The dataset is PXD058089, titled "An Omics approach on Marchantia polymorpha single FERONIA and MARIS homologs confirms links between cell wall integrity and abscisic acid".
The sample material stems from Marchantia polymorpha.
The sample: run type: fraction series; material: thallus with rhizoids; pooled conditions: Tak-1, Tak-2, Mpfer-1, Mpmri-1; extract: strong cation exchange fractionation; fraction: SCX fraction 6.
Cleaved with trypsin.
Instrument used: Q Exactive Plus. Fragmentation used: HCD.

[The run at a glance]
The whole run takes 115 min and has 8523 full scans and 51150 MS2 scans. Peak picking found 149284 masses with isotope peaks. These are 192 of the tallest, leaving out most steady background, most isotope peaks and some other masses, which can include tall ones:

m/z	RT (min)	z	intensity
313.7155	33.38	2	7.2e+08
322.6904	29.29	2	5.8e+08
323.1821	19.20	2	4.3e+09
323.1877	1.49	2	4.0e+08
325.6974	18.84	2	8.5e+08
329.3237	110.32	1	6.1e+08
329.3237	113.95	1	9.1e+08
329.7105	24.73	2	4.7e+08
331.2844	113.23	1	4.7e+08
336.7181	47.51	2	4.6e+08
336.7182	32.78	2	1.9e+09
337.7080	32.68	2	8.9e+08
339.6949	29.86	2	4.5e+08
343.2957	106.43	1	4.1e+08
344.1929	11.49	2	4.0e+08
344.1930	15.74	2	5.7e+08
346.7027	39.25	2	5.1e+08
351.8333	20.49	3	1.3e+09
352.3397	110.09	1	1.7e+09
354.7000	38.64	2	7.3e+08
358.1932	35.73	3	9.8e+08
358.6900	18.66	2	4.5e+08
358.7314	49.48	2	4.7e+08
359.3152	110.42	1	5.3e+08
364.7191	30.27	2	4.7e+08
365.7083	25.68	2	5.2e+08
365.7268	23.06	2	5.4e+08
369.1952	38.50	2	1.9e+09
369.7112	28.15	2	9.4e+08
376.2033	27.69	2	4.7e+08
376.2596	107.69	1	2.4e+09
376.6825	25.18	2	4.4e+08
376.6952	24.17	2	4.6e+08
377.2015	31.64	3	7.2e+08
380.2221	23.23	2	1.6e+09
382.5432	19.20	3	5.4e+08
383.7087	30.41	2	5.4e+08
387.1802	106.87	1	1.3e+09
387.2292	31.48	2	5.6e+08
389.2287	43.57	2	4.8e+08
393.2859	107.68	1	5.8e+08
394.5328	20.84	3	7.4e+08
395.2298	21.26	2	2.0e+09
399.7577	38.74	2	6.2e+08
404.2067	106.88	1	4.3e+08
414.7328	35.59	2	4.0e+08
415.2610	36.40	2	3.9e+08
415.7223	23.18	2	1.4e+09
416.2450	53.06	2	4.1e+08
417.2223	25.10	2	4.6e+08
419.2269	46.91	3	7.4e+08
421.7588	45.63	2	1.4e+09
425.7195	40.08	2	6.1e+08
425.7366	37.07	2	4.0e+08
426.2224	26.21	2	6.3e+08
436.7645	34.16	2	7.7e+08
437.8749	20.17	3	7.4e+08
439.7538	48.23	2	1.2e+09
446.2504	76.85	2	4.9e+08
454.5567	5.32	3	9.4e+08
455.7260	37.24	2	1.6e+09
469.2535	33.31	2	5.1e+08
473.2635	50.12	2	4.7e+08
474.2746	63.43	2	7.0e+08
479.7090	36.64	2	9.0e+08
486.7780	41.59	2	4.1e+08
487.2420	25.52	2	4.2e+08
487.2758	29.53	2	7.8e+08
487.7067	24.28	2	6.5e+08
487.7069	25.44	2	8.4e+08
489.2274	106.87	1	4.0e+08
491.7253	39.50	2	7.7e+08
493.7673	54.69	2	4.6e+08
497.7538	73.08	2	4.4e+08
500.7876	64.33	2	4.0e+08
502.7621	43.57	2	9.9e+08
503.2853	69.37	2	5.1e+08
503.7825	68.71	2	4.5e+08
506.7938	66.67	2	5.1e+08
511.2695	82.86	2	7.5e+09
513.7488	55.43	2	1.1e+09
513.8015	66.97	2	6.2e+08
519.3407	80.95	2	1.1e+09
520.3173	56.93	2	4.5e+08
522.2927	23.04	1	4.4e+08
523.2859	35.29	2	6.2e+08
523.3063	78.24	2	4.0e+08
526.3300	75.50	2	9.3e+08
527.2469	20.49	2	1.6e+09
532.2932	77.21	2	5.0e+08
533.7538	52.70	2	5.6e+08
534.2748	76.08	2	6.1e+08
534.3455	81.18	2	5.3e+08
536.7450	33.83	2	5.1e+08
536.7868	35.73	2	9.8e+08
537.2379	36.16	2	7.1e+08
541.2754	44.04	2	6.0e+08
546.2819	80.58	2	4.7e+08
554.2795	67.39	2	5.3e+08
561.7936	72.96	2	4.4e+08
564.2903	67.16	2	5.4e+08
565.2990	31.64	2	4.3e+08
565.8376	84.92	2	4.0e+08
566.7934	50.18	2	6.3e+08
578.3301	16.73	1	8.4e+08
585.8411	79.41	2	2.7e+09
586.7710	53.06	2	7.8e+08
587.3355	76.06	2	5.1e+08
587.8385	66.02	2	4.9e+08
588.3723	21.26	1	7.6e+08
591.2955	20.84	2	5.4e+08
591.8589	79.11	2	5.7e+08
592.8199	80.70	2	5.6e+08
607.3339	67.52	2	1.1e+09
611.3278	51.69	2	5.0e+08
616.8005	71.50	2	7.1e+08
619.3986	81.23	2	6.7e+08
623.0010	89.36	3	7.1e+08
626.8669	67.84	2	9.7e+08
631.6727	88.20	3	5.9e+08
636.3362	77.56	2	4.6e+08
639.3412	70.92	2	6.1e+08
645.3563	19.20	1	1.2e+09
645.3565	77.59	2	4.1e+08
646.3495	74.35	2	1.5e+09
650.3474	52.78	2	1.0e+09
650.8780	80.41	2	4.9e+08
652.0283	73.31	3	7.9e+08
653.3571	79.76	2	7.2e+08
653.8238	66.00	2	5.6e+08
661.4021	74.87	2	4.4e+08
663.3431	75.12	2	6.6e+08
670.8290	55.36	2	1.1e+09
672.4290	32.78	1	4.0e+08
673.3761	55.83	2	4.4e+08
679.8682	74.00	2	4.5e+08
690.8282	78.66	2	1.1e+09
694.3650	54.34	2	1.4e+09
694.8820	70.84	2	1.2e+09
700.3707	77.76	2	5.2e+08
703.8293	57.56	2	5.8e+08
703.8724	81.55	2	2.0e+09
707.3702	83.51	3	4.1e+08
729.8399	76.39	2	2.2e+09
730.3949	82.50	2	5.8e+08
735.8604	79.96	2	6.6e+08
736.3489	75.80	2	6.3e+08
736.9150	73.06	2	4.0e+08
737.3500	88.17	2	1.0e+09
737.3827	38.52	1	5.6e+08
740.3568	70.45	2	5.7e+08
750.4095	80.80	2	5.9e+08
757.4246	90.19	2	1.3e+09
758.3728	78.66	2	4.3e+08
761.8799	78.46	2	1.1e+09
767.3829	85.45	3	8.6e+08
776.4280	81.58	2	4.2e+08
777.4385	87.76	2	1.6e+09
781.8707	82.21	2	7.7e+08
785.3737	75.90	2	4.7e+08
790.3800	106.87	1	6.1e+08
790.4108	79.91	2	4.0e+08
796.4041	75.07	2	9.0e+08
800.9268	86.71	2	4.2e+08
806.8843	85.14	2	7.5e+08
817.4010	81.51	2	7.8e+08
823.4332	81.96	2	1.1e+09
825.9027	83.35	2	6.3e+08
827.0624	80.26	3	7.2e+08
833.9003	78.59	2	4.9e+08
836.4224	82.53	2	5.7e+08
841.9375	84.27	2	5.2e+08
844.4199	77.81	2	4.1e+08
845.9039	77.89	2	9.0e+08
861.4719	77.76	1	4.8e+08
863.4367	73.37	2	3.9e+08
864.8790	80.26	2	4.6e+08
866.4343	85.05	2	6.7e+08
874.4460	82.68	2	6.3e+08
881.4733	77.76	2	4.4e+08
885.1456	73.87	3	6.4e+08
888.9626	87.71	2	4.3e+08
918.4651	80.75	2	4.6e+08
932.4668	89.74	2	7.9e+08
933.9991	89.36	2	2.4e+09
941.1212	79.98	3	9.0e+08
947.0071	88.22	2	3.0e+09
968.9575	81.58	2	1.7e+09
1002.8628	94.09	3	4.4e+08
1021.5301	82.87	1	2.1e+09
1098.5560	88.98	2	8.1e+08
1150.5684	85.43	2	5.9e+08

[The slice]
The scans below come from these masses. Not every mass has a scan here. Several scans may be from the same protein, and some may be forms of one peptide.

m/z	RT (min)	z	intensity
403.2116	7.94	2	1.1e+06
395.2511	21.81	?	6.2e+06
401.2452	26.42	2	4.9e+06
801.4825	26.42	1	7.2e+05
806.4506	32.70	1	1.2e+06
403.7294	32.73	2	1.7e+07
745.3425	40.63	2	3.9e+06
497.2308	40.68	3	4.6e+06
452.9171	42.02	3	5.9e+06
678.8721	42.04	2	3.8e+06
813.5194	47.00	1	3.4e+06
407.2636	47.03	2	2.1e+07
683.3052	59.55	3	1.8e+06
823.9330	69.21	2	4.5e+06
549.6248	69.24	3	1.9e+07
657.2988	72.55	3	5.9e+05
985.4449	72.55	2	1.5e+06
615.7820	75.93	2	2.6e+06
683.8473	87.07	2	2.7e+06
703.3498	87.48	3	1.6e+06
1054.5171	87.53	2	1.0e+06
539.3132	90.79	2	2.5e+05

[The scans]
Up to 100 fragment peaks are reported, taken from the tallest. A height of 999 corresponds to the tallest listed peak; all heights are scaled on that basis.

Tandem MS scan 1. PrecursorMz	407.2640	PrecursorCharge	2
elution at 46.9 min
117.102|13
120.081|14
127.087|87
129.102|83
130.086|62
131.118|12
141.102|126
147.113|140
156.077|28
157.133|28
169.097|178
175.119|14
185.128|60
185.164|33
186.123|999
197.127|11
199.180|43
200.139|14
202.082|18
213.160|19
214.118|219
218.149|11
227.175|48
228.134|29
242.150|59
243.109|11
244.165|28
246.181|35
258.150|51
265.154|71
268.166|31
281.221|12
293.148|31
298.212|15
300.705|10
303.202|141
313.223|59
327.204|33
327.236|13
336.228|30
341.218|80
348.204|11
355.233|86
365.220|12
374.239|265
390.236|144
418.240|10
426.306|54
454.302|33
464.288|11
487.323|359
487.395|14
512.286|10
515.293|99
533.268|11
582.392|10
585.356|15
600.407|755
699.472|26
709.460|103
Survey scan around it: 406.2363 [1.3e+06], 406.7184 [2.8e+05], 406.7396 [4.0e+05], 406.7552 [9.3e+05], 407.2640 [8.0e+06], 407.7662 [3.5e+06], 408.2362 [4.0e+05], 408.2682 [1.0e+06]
Labelled peaks: 147.113 is y1, 246.181 is y2, 303.202 is y3, 374.239 is y4, 487.323 is y5, 244.165 is y5(2+), 600.407 is y6, 300.705 is y6(2+), 699.472 is y7, 214.118 is b2, 327.204 is b3, 129.102 is y1-18, 130.086 is y1-17, 186.123 is a2, 157.133 is internal LA-28, 185.128 is internal LA, 185.164 is internal VI-28, 199.180 is internal IL-28, 213.160 is internal VI, 227.175 is internal IL, 228.134 is internal AGV, 242.150 is internal LAG, 298.212 is internal ILA, 341.218 is internal LAGV, 355.233 is internal ILAG
ID: NVILAGVK (99%)
From: E1 ubiquitin-activating enzyme (AXG93_421s1070, A0A176VKI0)

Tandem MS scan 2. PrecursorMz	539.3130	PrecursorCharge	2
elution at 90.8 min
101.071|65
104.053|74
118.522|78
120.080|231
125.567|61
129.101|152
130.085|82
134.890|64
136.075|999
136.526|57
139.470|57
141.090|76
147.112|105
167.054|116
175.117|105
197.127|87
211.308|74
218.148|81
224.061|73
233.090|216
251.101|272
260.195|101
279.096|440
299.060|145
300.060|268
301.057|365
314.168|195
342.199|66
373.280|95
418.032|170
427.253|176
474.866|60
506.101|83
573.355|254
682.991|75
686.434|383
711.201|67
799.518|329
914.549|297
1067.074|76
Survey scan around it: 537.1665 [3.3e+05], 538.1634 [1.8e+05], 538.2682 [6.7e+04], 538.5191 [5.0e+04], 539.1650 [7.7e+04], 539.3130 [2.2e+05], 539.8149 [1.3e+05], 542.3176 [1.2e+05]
Labelled peaks: 147.112 is y1, 260.195 is y2, 373.280 is y3, 573.355 is y5, 686.434 is y6, 799.518 is y7, 914.549 is y8, 279.096 is b2, 129.101 is y1-18, 130.085 is y1-17, 251.101 is a2, 314.168 is internal LAE, 342.199 is internal DLL, 427.253 is internal LLAE, 136.075 is Y immonium
ID: YDLLAELIK (99%)
From: ABC transporter domain-containing protein (AXG93_4413s1090, A0A176W398)

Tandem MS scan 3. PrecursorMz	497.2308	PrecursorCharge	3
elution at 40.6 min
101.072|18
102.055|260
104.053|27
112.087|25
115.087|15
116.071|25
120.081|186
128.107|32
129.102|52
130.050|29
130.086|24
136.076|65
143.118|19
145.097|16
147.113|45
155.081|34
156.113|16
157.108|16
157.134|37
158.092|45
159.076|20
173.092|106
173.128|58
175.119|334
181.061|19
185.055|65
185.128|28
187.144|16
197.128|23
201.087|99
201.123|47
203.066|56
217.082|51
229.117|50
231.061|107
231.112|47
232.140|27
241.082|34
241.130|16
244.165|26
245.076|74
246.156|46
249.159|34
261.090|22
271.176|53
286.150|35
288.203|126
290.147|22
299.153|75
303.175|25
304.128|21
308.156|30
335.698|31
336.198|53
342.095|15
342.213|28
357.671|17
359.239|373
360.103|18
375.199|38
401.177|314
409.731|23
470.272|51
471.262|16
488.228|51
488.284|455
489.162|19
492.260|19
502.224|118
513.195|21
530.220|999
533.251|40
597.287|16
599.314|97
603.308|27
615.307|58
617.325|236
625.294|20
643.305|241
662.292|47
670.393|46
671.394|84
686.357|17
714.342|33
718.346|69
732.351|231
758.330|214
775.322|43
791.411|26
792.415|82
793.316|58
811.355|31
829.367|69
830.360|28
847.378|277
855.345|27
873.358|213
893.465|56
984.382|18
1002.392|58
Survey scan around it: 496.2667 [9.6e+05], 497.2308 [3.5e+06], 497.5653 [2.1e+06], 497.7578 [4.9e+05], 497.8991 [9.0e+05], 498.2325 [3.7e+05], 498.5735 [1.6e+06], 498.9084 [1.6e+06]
Labelled peaks: 175.119 is y1, 288.203 is y2, 359.239 is y3, 488.284 is y4, 617.325 is y5, 732.351 is y6, 847.378 is y7, 286.150 is b2, 401.177 is b3, 530.220 is b4, 643.305 is b5, 758.330 is b6, 873.358 is b7, 1002.392 is b8, 157.108 is y1-18, 158.092 is y1-17, 271.176 is y2-17, 342.213 is y3-17, 470.272 is y4-18, 599.314 is y5-18, 714.342 is y6-18, 357.671 is y6-18(2+), 829.367 is y7-18, 513.195 is b4-17, 625.294 is b5-18, 855.345 is b7-18, 984.382 is b8-18, 502.224 is a4, 615.307 is a5, 157.134 is internal AL-28, 173.092 is internal EA-28, 185.128 is internal AL, 201.087 is internal EA, 201.123 is internal ID-28, 203.066 is internal DD-28, 217.082 is internal ED-28, 229.117 is internal ID, 231.061 is internal DD, 245.076 is internal ED, 342.095 is internal DDE-18, 360.103 is internal DDE, 102.055 is E immonium, 112.087 is R-17 immonium
ID: REDEIDDEEALR (99%)
From: ABC transporter domain-containing protein (AXG93_4413s1090, A0A176W398)

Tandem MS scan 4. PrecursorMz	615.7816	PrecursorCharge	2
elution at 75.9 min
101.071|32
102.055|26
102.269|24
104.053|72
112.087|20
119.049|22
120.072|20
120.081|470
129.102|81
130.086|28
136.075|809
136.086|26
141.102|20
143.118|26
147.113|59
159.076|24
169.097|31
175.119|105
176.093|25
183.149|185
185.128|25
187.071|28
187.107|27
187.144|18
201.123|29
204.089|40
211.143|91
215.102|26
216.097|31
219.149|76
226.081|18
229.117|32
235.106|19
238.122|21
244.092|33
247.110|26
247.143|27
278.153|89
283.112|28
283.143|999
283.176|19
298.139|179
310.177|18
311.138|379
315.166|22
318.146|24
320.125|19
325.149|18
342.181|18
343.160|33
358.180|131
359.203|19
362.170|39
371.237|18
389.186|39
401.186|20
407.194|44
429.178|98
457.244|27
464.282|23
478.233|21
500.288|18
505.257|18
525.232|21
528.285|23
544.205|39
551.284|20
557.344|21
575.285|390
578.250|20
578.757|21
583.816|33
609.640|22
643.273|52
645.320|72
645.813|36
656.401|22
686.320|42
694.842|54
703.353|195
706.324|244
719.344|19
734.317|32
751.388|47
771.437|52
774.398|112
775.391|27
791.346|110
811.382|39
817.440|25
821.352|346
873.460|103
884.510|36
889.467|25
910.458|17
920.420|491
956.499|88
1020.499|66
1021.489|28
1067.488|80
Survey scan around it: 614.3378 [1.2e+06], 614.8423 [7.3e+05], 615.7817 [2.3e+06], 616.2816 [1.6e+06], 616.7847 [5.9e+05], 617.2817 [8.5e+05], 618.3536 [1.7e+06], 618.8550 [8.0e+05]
Labelled peaks: 147.113 is y1, 278.153 is y2, 407.194 is y3, 478.233 is y4, 575.285 is y5, 706.324 is y6, 821.352 is y7, 920.420 is y8, 1067.488 is y9, 311.138 is b2, 525.232 is b4, 129.102 is y1-18, 130.086 is y1-17, 389.186 is y3-18, 283.143 is a2, 141.102 is internal PA-28, 169.097 is internal PA, 187.107 is internal VD-28, 215.102 is internal VD, 219.149 is internal FV-28, 247.143 is internal FV, 298.139 is internal PAE, 362.170 is internal FVD, 429.178 is internal MPAE, 102.055 is E immonium, 104.053 is M immonium, 120.081 is F immonium, 136.075 is Y immonium
ID: YFVDMPAEMK (99%)
From: ABC transporter domain-containing protein (AXG93_4413s1090, A0A176W398)

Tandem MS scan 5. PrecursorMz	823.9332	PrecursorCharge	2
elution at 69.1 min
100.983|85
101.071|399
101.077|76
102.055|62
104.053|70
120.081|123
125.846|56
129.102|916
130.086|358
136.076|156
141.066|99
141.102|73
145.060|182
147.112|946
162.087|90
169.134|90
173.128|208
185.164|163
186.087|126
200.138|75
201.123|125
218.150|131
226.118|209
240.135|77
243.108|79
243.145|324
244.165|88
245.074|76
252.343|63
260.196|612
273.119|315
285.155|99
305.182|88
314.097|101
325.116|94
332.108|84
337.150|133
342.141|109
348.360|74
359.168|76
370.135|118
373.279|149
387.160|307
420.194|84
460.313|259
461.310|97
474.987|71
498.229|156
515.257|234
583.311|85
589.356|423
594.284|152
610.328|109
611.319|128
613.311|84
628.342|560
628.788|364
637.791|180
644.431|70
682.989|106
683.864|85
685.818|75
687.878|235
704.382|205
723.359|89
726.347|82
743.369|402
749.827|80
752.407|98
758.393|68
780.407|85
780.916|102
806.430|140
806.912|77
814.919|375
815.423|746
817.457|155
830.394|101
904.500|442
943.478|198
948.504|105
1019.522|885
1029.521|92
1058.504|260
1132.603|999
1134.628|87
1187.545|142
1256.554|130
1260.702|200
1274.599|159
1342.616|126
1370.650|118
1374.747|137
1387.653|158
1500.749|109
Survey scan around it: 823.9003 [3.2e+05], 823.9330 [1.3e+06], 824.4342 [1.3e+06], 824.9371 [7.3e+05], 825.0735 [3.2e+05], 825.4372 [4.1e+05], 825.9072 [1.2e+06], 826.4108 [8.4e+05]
Labelled peaks: 147.112 is y1, 260.196 is y2, 373.279 is y3, 460.313 is y4, 589.356 is y5, 704.382 is y6, 817.457 is y7, 904.500 is y8, 1019.522 is y9, 1132.603 is y10, 1260.702 is y11, 1374.747 is y12, 687.878 is y12(2+), 780.407 is y14(2+), 145.060 is b2, 273.119 is b3, 387.160 is b4, 515.257 is b5, 628.342 is b6, 743.369 is b7, 830.394 is b8, 943.478 is b9, 1058.504 is b10, 1187.545 is b11, 594.284 is b11(2+), 1274.599 is b12, 637.791 is b12(2+), 1387.653 is b13, 1500.749 is b14, 129.102 is y1-18, 130.086 is y1-17, 370.135 is b4-17, 498.229 is b5-17, 610.328 is b6-18, 611.319 is b6-17, 726.347 is b7-17, 1256.554 is b12-18, 628.788 is b12-18(2+), 1370.650 is b13-17, 685.818 is b13-17(2+), 359.168 is a4, 814.919 is precursor-18(2+), 815.423 is precursor-17(2+), 173.128 is internal SI-28, 186.087 is internal GQ, 201.123 is internal SI, 243.108 is internal QN, 243.145 is internal NK, 245.074 is internal DE, 314.097 is internal DES-18, 332.108 is internal DES, 101.071 is Q immonium, 102.055 is E immonium
ID: SGQNKLDSIDESLLK (99%)
From: E1 ubiquitin-activating enzyme (AXG93_421s1070, A0A176VKI0)

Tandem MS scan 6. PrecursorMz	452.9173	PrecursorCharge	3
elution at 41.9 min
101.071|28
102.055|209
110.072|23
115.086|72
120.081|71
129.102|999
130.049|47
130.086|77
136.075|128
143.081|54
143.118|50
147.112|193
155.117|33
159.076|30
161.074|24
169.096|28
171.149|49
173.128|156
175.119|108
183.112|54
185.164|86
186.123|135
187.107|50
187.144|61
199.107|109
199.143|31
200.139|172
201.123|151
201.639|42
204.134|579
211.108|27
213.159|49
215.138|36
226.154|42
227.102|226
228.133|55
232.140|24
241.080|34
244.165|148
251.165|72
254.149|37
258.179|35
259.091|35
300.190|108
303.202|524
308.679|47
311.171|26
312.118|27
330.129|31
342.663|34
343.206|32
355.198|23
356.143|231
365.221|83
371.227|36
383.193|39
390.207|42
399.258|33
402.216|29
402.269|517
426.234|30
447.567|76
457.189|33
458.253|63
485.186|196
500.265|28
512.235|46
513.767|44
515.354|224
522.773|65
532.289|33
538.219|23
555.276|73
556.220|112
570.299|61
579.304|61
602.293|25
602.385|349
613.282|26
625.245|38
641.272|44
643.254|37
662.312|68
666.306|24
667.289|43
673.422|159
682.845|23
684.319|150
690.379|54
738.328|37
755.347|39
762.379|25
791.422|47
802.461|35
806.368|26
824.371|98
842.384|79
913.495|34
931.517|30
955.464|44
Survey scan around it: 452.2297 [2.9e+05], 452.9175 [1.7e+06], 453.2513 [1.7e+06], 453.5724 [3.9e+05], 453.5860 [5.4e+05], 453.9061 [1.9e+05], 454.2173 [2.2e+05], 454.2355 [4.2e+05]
Labelled peaks: 147.112 is y1, 204.134 is y2, 303.202 is y3, 402.269 is y4, 201.639 is y4(2+), 515.354 is y5, 258.179 is y5(2+), 602.385 is y6, 673.422 is y7, 802.461 is y8, 579.304 is y11(2+), 200.139 is b2, 426.234 is b4, 555.276 is b5, 684.319 is b6, 342.663 is b6(2+), 842.384 is b8, 955.464 is b9, 129.102 is y1-18, 130.086 is y1-17, 186.123 is y2-18, 187.107 is y2-17, 913.495 is y9-18, 570.299 is y11-18(2+), 183.112 is b2-17, 666.306 is b6-18, 667.289 is b6-17, 738.328 is b7-17, 824.371 is b8-18, 159.076 is internal AS, 171.149 is internal VV-28, 173.128 is internal SL-28, 185.164 is internal LV-28, 199.107 is internal PE-28, 199.143 is internal VV, 201.123 is internal SL, 213.159 is internal LV, 226.154 is internal KP, 227.102 is internal PE, 241.080 is internal EE-18, 259.091 is internal EE, 300.190 is internal SLV, 312.118 is internal EEA-18, 330.129 is internal EEA, 355.198 is internal KPE, 356.143 is internal PEE, 371.227 is internal ASLV, 399.258 is internal SLVV, 485.186 is internal PEEE, 556.220 is internal PEEEA, 643.254 is internal PEEEAS, 102.055 is E immonium
ID: AKPEEEASLVVGK (99%)
From: E1 ubiquitin-activating enzyme (AXG93_421s1070, A0A176VKI0)

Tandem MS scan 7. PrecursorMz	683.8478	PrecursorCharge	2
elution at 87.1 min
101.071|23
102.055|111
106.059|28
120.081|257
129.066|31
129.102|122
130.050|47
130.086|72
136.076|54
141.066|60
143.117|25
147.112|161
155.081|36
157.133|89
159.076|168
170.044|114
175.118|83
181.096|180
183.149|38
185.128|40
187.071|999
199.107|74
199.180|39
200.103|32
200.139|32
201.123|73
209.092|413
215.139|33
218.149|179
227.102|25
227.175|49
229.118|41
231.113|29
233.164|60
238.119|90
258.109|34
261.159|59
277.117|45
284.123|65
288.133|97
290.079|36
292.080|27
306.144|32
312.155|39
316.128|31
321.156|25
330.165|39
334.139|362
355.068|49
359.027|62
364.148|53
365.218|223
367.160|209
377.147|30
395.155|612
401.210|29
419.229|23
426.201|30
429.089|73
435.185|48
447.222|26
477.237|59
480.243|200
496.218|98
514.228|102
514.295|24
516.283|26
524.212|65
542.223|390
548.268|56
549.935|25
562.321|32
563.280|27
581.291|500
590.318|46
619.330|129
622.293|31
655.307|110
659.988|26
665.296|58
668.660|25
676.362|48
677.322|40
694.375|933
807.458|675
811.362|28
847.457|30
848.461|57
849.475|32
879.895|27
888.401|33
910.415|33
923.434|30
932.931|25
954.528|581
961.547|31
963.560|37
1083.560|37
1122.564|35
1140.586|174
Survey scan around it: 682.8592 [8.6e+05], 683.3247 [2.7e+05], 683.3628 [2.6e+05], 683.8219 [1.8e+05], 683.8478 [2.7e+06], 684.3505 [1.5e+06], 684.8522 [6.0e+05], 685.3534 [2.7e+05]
Labelled peaks: 147.112 is y1, 218.149 is y2, 365.218 is y3, 480.243 is y4, 581.291 is y5, 694.375 is y6, 807.458 is y7, 954.528 is y8, 1083.560 is y9, 1140.586 is y10, 619.330 is y11(2+), 227.102 is b2, 284.123 is b3, 129.102 is y1-18, 130.086 is y1-17, 200.139 is y2-18, 201.123 is y2-17, 563.280 is y5-18, 676.362 is y6-18, 209.092 is b2-18, 395.155 is b4-18, 542.223 is b5-18, 655.307 is b6-18, 102.055 is a1, 199.107 is a2, 155.081 is internal PG, 159.076 is internal GE-28, 187.071 is internal GE, 199.180 is internal LL-28, 215.139 is internal LT, 227.175 is internal LL, 233.164 is internal FL-28, 261.159 is internal FL, 277.117 is internal EF, 312.155 is internal LTD-18, 316.128 is internal GEF-18, 330.165 is internal LTD, 334.139 is internal GEF, 364.148 is internal TDF, 435.185 is internal TDFA, 447.222 is internal GEFL, 477.237 is internal LTDF, 120.081 is F immonium
ID: EPGEFLLTDFAK (99%)
From: E1 ubiquitin-activating enzyme (AXG93_421s1070, A0A176VKI0)

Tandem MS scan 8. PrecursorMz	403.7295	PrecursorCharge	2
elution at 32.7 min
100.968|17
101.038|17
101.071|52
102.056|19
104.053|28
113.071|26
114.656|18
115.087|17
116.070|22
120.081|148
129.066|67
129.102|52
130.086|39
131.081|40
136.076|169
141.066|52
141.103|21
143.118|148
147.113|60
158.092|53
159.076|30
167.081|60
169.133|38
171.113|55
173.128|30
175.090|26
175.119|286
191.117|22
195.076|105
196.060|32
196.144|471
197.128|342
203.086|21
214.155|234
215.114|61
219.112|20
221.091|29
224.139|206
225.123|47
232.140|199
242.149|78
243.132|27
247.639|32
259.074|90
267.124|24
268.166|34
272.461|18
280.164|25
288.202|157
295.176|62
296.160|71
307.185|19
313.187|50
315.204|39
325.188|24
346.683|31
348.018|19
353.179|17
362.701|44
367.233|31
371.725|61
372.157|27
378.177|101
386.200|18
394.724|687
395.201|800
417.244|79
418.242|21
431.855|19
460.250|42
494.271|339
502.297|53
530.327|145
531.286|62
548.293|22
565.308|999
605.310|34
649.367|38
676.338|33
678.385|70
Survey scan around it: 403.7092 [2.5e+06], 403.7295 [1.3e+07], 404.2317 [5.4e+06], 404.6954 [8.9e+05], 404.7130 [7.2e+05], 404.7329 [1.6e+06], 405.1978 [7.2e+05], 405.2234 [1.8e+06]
Labelled peaks: 175.119 is y1, 232.140 is y2, 395.201 is y3, 494.271 is y4, 247.639 is y4(2+), 565.308 is y5, 678.385 is y6, 242.149 is b2, 313.187 is b3, 158.092 is y1-17, 215.114 is y2-17, 378.177 is y3-17, 224.139 is b2-18, 225.123 is b2-17, 295.176 is b3-18, 296.160 is b3-17, 101.071 is a1, 214.155 is a2, 394.724 is precursor-18(2+), 143.118 is internal AV-28, 171.113 is internal AV, 221.091 is internal YG, 136.076 is Y immonium
ID: QLAVYGR (99%)
From: E1 ubiquitin-activating enzyme (AXG93_421s1070, A0A176VKI0)

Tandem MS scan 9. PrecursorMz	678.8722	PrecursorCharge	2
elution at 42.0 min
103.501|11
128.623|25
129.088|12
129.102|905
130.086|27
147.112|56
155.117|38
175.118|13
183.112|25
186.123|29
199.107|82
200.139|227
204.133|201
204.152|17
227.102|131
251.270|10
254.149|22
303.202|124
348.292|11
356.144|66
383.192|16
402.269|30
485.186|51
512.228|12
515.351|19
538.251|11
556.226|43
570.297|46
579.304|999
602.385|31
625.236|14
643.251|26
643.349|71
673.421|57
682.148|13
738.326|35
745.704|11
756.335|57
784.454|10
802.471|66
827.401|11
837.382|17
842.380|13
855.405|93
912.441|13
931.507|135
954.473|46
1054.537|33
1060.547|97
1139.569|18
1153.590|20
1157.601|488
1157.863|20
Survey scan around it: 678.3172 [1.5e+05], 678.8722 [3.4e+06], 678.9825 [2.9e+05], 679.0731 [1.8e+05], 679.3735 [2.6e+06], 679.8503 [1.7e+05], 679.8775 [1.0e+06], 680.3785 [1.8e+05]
Same neutral mass as scan 6, at another charge and at about the same time. The peaks in common include that scan's y2, y3, y4, y5, y6, y7, y8 and y11(2+).
Labelled peaks: 147.112 is y1, 204.133 is y2, 303.202 is y3, 402.269 is y4, 515.351 is y5, 602.385 is y6, 673.421 is y7, 802.471 is y8, 931.507 is y9, 1060.547 is y10, 1157.601 is y11, 579.304 is y11(2+), 643.349 is y12(2+), 200.139 is b2, 842.380 is b8, 1054.537 is b10, 129.102 is y1-18, 130.086 is y1-17, 186.123 is y2-18, 784.454 is y8-18, 570.297 is y11-18(2+), 183.112 is b2-17, 538.251 is b5-17, 738.326 is b7-17, 199.107 is internal PE-28, 227.102 is internal PE, 356.144 is internal PEE, 485.186 is internal PEEE, 556.226 is internal PEEEA, 643.251 is internal PEEEAS
ID: AKPEEEASLVVGK (99%)
From: E1 ubiquitin-activating enzyme (AXG93_421s1070, A0A176VKI0)

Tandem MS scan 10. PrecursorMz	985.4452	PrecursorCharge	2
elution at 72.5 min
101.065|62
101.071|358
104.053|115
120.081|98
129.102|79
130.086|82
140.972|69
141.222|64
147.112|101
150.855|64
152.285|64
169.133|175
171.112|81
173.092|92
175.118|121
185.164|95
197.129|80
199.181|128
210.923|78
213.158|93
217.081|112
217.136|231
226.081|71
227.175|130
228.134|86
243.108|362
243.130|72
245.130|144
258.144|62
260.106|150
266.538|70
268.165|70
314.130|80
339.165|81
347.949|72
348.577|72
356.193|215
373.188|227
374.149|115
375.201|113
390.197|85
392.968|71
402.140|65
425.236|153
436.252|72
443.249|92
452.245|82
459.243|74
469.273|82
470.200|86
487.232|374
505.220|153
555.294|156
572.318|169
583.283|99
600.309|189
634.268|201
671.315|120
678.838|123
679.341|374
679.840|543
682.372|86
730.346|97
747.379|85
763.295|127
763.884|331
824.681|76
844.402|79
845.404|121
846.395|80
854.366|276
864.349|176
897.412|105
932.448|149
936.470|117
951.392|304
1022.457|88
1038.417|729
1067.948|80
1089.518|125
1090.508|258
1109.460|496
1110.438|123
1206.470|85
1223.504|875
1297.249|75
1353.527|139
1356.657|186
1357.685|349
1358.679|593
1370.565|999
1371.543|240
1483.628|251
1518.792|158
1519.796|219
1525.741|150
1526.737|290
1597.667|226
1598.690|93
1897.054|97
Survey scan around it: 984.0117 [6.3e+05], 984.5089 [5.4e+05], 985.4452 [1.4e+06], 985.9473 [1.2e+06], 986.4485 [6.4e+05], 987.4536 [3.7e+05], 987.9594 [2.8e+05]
Labelled peaks: 147.112 is y1, 390.197 is y3, 505.220 is y4, 634.268 is y5, 763.295 is y6, 864.349 is y7, 951.392 is y8, 1038.417 is y9, 1109.460 is y10, 1223.504 is y11, 1370.565 is y12, 1483.628 is y13, 1597.667 is y14, 245.130 is b2, 373.188 is b3, 487.232 is b4, 600.309 is b5, 747.379 is b6, 932.448 is b8, 129.102 is y1-18, 130.086 is y1-17, 258.144 is y2-18, 1206.470 is y11-17, 1353.527 is y12-17, 854.366 is y15-18(2+), 470.200 is b4-17, 583.283 is b5-17, 730.346 is b6-17, 844.402 is b7-17, 1089.518 is b10-17, 217.136 is a2, 572.318 is a5, 228.134 is internal NL, 243.108 is internal QN, 260.106 is internal MQ, 356.193 is internal QNL, 374.149 is internal MQN, 375.201 is internal NLF, 101.071 is Q immonium, 104.053 is M immonium, 120.081 is F immonium
ID: LMQNLFNASSTEEDNEK (99%)
From: ABC transporter domain-containing protein (AXG93_4413s1090, A0A176W398)

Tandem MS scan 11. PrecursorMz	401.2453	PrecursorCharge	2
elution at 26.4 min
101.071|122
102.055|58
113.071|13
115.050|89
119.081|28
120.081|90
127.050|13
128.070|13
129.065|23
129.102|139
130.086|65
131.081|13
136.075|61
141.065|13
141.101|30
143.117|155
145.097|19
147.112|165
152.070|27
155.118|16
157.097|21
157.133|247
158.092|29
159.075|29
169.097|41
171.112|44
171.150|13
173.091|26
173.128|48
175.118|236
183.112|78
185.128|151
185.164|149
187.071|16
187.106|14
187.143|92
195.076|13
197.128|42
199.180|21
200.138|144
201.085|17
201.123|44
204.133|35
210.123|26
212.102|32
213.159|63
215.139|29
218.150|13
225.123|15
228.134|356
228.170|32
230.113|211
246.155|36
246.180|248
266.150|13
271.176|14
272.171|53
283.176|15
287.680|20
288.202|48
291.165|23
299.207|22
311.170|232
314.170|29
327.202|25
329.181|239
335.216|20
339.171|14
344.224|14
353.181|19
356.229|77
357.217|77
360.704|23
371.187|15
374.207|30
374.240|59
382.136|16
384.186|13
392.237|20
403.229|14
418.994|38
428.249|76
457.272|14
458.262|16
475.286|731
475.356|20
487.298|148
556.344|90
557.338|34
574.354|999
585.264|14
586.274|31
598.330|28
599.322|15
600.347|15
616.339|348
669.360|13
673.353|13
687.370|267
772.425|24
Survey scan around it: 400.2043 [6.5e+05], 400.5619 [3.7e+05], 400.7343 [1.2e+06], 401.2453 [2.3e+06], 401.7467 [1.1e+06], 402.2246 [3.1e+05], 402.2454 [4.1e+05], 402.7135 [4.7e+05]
Labelled peaks: 147.112 is y1, 246.180 is y2, 374.240 is y3, 475.286 is y4, 574.354 is y5, 287.680 is y5(2+), 344.224 is y6(2+), 115.050 is b2, 228.134 is b3, 327.202 is b4, 428.249 is b5, 129.102 is y1-18, 130.086 is y1-17, 228.170 is y2-18, 356.229 is y3-18, 457.272 is y4-18, 458.262 is y4-17, 556.344 is y5-18, 335.216 is y6-18(2+), 210.123 is b3-18, 200.138 is a3, 299.207 is a4, 392.237 is precursor-18(2+), 143.117 is internal GI-28, 171.112 is internal GI, 173.128 is internal VT-28, 183.112 is internal VT-18, 185.164 is internal IV-28, 201.123 is internal VT, 212.102 is internal TQ-18, 213.159 is internal IV, 230.113 is internal TQ, 311.170 is internal VTQ-18, 329.181 is internal VTQ, 101.071 is Q immonium
ID: GGIVTQVK (99%)
From: E1 ubiquitin-activating enzyme (AXG93_421s1070, A0A176VKI0)

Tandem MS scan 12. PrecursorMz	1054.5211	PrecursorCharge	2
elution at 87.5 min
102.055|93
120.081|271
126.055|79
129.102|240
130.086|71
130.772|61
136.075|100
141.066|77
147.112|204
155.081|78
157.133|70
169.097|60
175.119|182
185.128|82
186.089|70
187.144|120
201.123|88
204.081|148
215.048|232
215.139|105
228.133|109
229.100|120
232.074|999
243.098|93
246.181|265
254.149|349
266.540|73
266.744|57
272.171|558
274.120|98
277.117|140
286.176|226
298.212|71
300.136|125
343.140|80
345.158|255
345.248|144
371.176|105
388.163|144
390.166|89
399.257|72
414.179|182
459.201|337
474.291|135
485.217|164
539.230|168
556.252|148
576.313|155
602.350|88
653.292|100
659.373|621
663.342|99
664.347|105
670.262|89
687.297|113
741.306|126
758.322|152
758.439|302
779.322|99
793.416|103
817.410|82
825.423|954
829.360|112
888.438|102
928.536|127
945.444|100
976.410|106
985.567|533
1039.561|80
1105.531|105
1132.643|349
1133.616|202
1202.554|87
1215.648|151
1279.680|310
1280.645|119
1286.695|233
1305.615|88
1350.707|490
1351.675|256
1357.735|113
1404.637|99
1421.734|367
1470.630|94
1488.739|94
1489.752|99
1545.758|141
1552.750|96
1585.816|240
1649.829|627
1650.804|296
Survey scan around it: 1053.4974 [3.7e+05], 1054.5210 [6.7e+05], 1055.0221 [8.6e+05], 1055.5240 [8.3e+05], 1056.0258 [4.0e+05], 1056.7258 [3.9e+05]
Labelled peaks: 147.112 is y1, 246.181 is y2, 345.248 is y3, 474.291 is y4, 602.350 is y5, 659.373 is y6, 758.439 is y7, 928.536 is y9, 985.567 is y10, 1132.643 is y11, 1279.680 is y12, 1350.707 is y13, 1421.734 is y14, 1649.829 is y16, 825.423 is y16(2+), 232.074 is b2, 345.158 is b3, 459.201 is b4, 556.252 is b5, 687.297 is b6, 758.322 is b7, 829.360 is b8, 976.410 is b9, 129.102 is y1-18, 130.086 is y1-17, 539.230 is b5-17, 670.262 is b6-17, 741.306 is b7-17, 204.081 is a2, 186.089 is internal GQ, 228.133 is internal LN, 229.100 is internal PM, 274.120 is internal C(cam)L, 300.136 is internal PMA, 343.140 is internal NPM, 371.176 is internal PMAA, 388.163 is internal C(cam)LN, 414.179 is internal NPMA, 485.217 is internal C(cam)LNP, 102.055 is E immonium, 120.081 is F immonium
ID: AC(cam)LNPMAAM(ox)FGGIVGQEVVK (99%)
From: E1 ubiquitin-activating enzyme (AXG93_421s1070, A0A176VKI0)

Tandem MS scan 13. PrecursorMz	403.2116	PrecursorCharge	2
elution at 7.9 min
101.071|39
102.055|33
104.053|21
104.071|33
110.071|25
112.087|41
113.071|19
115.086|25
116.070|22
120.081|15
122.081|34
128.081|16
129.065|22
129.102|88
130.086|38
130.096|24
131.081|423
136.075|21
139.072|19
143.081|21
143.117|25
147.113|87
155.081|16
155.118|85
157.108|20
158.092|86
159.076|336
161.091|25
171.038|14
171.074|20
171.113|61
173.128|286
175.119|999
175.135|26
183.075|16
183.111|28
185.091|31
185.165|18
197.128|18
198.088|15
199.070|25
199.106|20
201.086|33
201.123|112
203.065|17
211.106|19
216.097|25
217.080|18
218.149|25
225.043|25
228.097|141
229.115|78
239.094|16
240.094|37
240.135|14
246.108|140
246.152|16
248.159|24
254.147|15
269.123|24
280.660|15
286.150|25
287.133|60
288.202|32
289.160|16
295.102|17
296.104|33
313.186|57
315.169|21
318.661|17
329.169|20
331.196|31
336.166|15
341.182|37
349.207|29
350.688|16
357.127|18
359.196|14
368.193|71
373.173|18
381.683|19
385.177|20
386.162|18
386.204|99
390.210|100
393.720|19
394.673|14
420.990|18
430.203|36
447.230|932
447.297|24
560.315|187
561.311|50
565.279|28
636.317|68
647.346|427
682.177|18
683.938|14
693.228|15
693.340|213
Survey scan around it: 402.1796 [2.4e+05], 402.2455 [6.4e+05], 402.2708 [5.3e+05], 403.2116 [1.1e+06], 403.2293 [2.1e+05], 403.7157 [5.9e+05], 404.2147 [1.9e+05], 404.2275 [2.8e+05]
Labelled peaks: 175.119 is y1, 390.210 is y4, 447.230 is y5, 560.315 is y6, 280.660 is y6(2+), 647.346 is y7, 159.076 is b2, 246.108 is b3, 359.196 is b4, 157.108 is y1-18, 158.092 is y1-17, 430.203 is y5-17, 315.169 is y7-18(2+), 350.688 is y8-18(2+), 228.097 is b3-18, 341.182 is b4-18, 131.081 is a2, 331.196 is a4, 143.117 is internal IG-28, 171.113 is internal IG, 173.128 is internal SI-28, 183.111 is internal SI-18, 198.088 is internal GSA-18, 201.123 is internal SI, 216.097 is internal GSA, 112.087 is R-17 immonium
ID: SASIGGSAR (99%)
From: ABC transporter domain-containing protein (AXG93_4413s1090, A0A176W398)

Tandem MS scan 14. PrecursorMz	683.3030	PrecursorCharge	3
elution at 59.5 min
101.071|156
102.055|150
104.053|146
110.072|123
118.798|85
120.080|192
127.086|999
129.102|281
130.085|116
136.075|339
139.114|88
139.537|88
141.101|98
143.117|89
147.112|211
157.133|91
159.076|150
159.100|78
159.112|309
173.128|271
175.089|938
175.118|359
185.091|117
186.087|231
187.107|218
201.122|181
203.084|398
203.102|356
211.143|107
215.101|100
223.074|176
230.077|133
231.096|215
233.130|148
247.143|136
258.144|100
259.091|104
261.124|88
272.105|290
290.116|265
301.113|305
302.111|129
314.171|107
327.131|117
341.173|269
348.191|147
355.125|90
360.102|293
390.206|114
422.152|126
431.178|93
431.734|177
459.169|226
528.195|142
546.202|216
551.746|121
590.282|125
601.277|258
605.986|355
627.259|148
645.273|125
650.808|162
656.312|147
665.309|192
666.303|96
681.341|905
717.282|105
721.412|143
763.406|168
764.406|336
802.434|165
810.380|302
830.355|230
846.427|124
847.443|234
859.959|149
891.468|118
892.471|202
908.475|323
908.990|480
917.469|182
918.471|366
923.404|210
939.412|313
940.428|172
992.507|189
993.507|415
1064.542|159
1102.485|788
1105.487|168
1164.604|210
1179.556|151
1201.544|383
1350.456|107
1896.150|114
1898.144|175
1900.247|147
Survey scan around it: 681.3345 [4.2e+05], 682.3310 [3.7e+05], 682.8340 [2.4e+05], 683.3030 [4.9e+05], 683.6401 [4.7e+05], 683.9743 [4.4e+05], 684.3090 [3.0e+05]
Labelled peaks: 175.118 is y1, 390.206 is y4, 681.341 is y7, 341.173 is y7(2+), 810.380 is y8, 939.412 is y9, 1102.485 is y10, 551.746 is y10(2+), 1201.544 is y11, 601.277 is y11(2+), 650.808 is y12(2+), 830.355 is y15(2+), 923.404 is y17(2+), 203.084 is b2, 290.116 is b3, 272.105 is b3-18, 175.089 is a2, 314.171 is internal DVV, 360.102 is internal DED, 422.152 is internal YEE, 431.178 is internal SVDE, 459.169 is internal VDED, 102.055 is E immonium, 104.053 is M immonium, 110.072 is H immonium, 136.075 is Y immonium
ID: AMSVDEDVVYEEPGHAGSR (99%)
From: Myb-like domain-containing protein (AXG93_1712s1700, A0A176VYY8)

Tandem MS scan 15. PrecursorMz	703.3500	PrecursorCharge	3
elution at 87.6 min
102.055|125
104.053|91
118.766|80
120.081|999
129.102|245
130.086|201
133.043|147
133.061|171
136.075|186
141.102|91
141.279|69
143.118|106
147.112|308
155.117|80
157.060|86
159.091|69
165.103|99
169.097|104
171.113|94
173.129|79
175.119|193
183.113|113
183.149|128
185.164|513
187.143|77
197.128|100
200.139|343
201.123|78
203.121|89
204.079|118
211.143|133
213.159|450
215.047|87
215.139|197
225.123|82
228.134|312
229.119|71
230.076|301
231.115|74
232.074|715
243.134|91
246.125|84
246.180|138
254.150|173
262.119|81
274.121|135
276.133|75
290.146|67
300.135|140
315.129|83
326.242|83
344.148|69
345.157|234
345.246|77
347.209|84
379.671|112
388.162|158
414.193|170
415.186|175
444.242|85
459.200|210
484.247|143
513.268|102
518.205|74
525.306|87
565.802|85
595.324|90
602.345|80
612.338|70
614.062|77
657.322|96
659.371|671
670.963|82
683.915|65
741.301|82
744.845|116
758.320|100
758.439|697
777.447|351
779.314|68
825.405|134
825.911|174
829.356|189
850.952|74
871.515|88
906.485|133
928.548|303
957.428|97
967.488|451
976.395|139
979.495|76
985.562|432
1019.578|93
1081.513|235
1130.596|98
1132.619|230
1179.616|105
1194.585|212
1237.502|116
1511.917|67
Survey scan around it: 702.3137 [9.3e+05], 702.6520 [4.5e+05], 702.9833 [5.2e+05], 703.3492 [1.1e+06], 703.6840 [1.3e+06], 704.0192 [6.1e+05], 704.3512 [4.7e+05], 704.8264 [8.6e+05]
Same neutral mass as scan 12, in a different charge state and at about the same time. The peaks in common include that scan's y3, y5, y6, y7, y9, y10, y11 and y16(2+).
Labelled peaks: 147.112 is y1, 246.180 is y2, 345.246 is y3, 173.129 is y3(2+), 602.345 is y5, 659.371 is y6, 758.439 is y7, 871.515 is y8, 928.548 is y9, 985.562 is y10, 1132.619 is y11, 825.405 is y16(2+), 232.074 is b2, 345.157 is b3, 459.200 is b4, 758.320 is b7, 829.356 is b8, 976.395 is b9, 1237.502 is b12, 129.102 is y1-18, 130.086 is y1-17, 741.301 is b7-17, 204.079 is a2, 228.134 is internal GGI, 262.119 is internal FGG, 274.121 is internal MAA, 300.135 is internal PMA, 315.129 is internal GQE, 388.162 is internal C(cam)LN, 414.193 is internal VGQE, 518.205 is internal PMAAM(ox), 102.055 is E immonium, 104.053 is M immonium, 120.081 is F immonium, 133.043 is C(cam) immonium, 825.911 is y16(2+) M+1
ID: AC(cam)LNPMAAM(ox)FGGIVGQEVVK (99%)
From: E1 ubiquitin-activating enzyme (AXG93_421s1070, A0A176VKI0)

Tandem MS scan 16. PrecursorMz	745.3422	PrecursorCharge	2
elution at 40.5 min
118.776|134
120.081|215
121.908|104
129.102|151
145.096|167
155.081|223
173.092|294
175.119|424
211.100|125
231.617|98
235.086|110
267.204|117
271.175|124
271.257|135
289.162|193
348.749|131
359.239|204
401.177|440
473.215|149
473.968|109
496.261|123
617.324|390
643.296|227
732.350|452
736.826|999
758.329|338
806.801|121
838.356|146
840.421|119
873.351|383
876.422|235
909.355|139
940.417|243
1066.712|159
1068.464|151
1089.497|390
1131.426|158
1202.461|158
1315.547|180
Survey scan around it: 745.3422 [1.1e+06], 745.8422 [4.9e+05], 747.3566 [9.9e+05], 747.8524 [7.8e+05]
The same neutral mass as scan 3, in a different charge state and at about the same time. Recurring here: scan 3's b3, b5, b6, b7, y1, y3, y5 and y6.
Labelled peaks: 175.119 is y1, 359.239 is y3, 617.324 is y5, 732.350 is y6, 1089.497 is y9, 401.177 is b3, 643.296 is b5, 758.329 is b6, 873.351 is b7, 1131.426 is b9, 1202.461 is b10, 1315.547 is b11, 271.175 is y2-17, 736.826 is precursor-17(2+)
ID: REDEIDDEEALR (99%)
From: ABC transporter domain-containing protein (AXG93_4413s1090, A0A176W398)

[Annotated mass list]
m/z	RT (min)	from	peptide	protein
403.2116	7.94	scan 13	SASIGGSAR	ABC transporter domain-containing protein (A0A176W398)
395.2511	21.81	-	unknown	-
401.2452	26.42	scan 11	GGIVTQVK	E1 ubiquitin-activating enzyme (A0A176VKI0)
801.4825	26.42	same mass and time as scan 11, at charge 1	GGIVTQVK	E1 ubiquitin-activating enzyme (A0A176VKI0)
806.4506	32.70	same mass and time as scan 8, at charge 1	QLAVYGR	E1 ubiquitin-activating enzyme (A0A176VKI0)
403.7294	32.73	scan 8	QLAVYGR	E1 ubiquitin-activating enzyme (A0A176VKI0)
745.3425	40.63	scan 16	REDEIDDEEALR	ABC transporter domain-containing protein (A0A176W398)
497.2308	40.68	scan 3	REDEIDDEEALR	ABC transporter domain-containing protein (A0A176W398)
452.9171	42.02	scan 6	AKPEEEASLVVGK	E1 ubiquitin-activating enzyme (A0A176VKI0)
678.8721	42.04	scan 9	AKPEEEASLVVGK	E1 ubiquitin-activating enzyme (A0A176VKI0)
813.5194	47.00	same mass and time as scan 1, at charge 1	NVILAGVK	E1 ubiquitin-activating enzyme (A0A176VKI0)
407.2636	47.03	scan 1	NVILAGVK	E1 ubiquitin-activating enzyme (A0A176VKI0)
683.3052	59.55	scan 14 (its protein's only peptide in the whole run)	AMSVDEDVVYEEPGHAGSR	Myb-like domain-containing protein (A0A176VYY8) (rests on one peptide)
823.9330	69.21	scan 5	SGQNKLDSIDESLLK	E1 ubiquitin-activating enzyme (A0A176VKI0)
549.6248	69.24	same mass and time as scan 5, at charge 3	SGQNKLDSIDESLLK	E1 ubiquitin-activating enzyme (A0A176VKI0)
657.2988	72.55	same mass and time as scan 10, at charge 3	LMQNLFNASSTEEDNEK	ABC transporter domain-containing protein (A0A176W398)
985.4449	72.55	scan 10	LMQNLFNASSTEEDNEK	ABC transporter domain-containing protein (A0A176W398)
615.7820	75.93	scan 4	YFVDMPAEMK	ABC transporter domain-containing protein (A0A176W398)
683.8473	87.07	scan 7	EPGEFLLTDFAK	E1 ubiquitin-activating enzyme (A0A176VKI0)
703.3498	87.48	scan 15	AC(cam)LNPMAAM(ox)FGGIVGQEVVK	E1 ubiquitin-activating enzyme (A0A176VKI0)
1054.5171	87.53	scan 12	AC(cam)LNPMAAM(ox)FGGIVGQEVVK	E1 ubiquitin-activating enzyme (A0A176VKI0)
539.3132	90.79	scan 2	YDLLAELIK	ABC transporter domain-containing protein (A0A176W398)

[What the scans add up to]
- Scans 1, 5, 6, 7, 8, 9, 11, 12 and 15: 7 peptides of E1 ubiquitin-activating enzyme (AXG93_421s1070, A0A176VKI0). These scans cover residues 20-32, 57-63, 89-96, 291-298, 314-325, 372-386 and 394-413 of its 1055 residues.
- Scans 2, 3, 4, 10, 13 and 16: 5 peptides of ABC transporter domain-containing protein (AXG93_4413s1090, A0A176W398). These scans cover residues 39-47, 64-75, 121-137, 299-307 and 945-954 of its 1539 residues.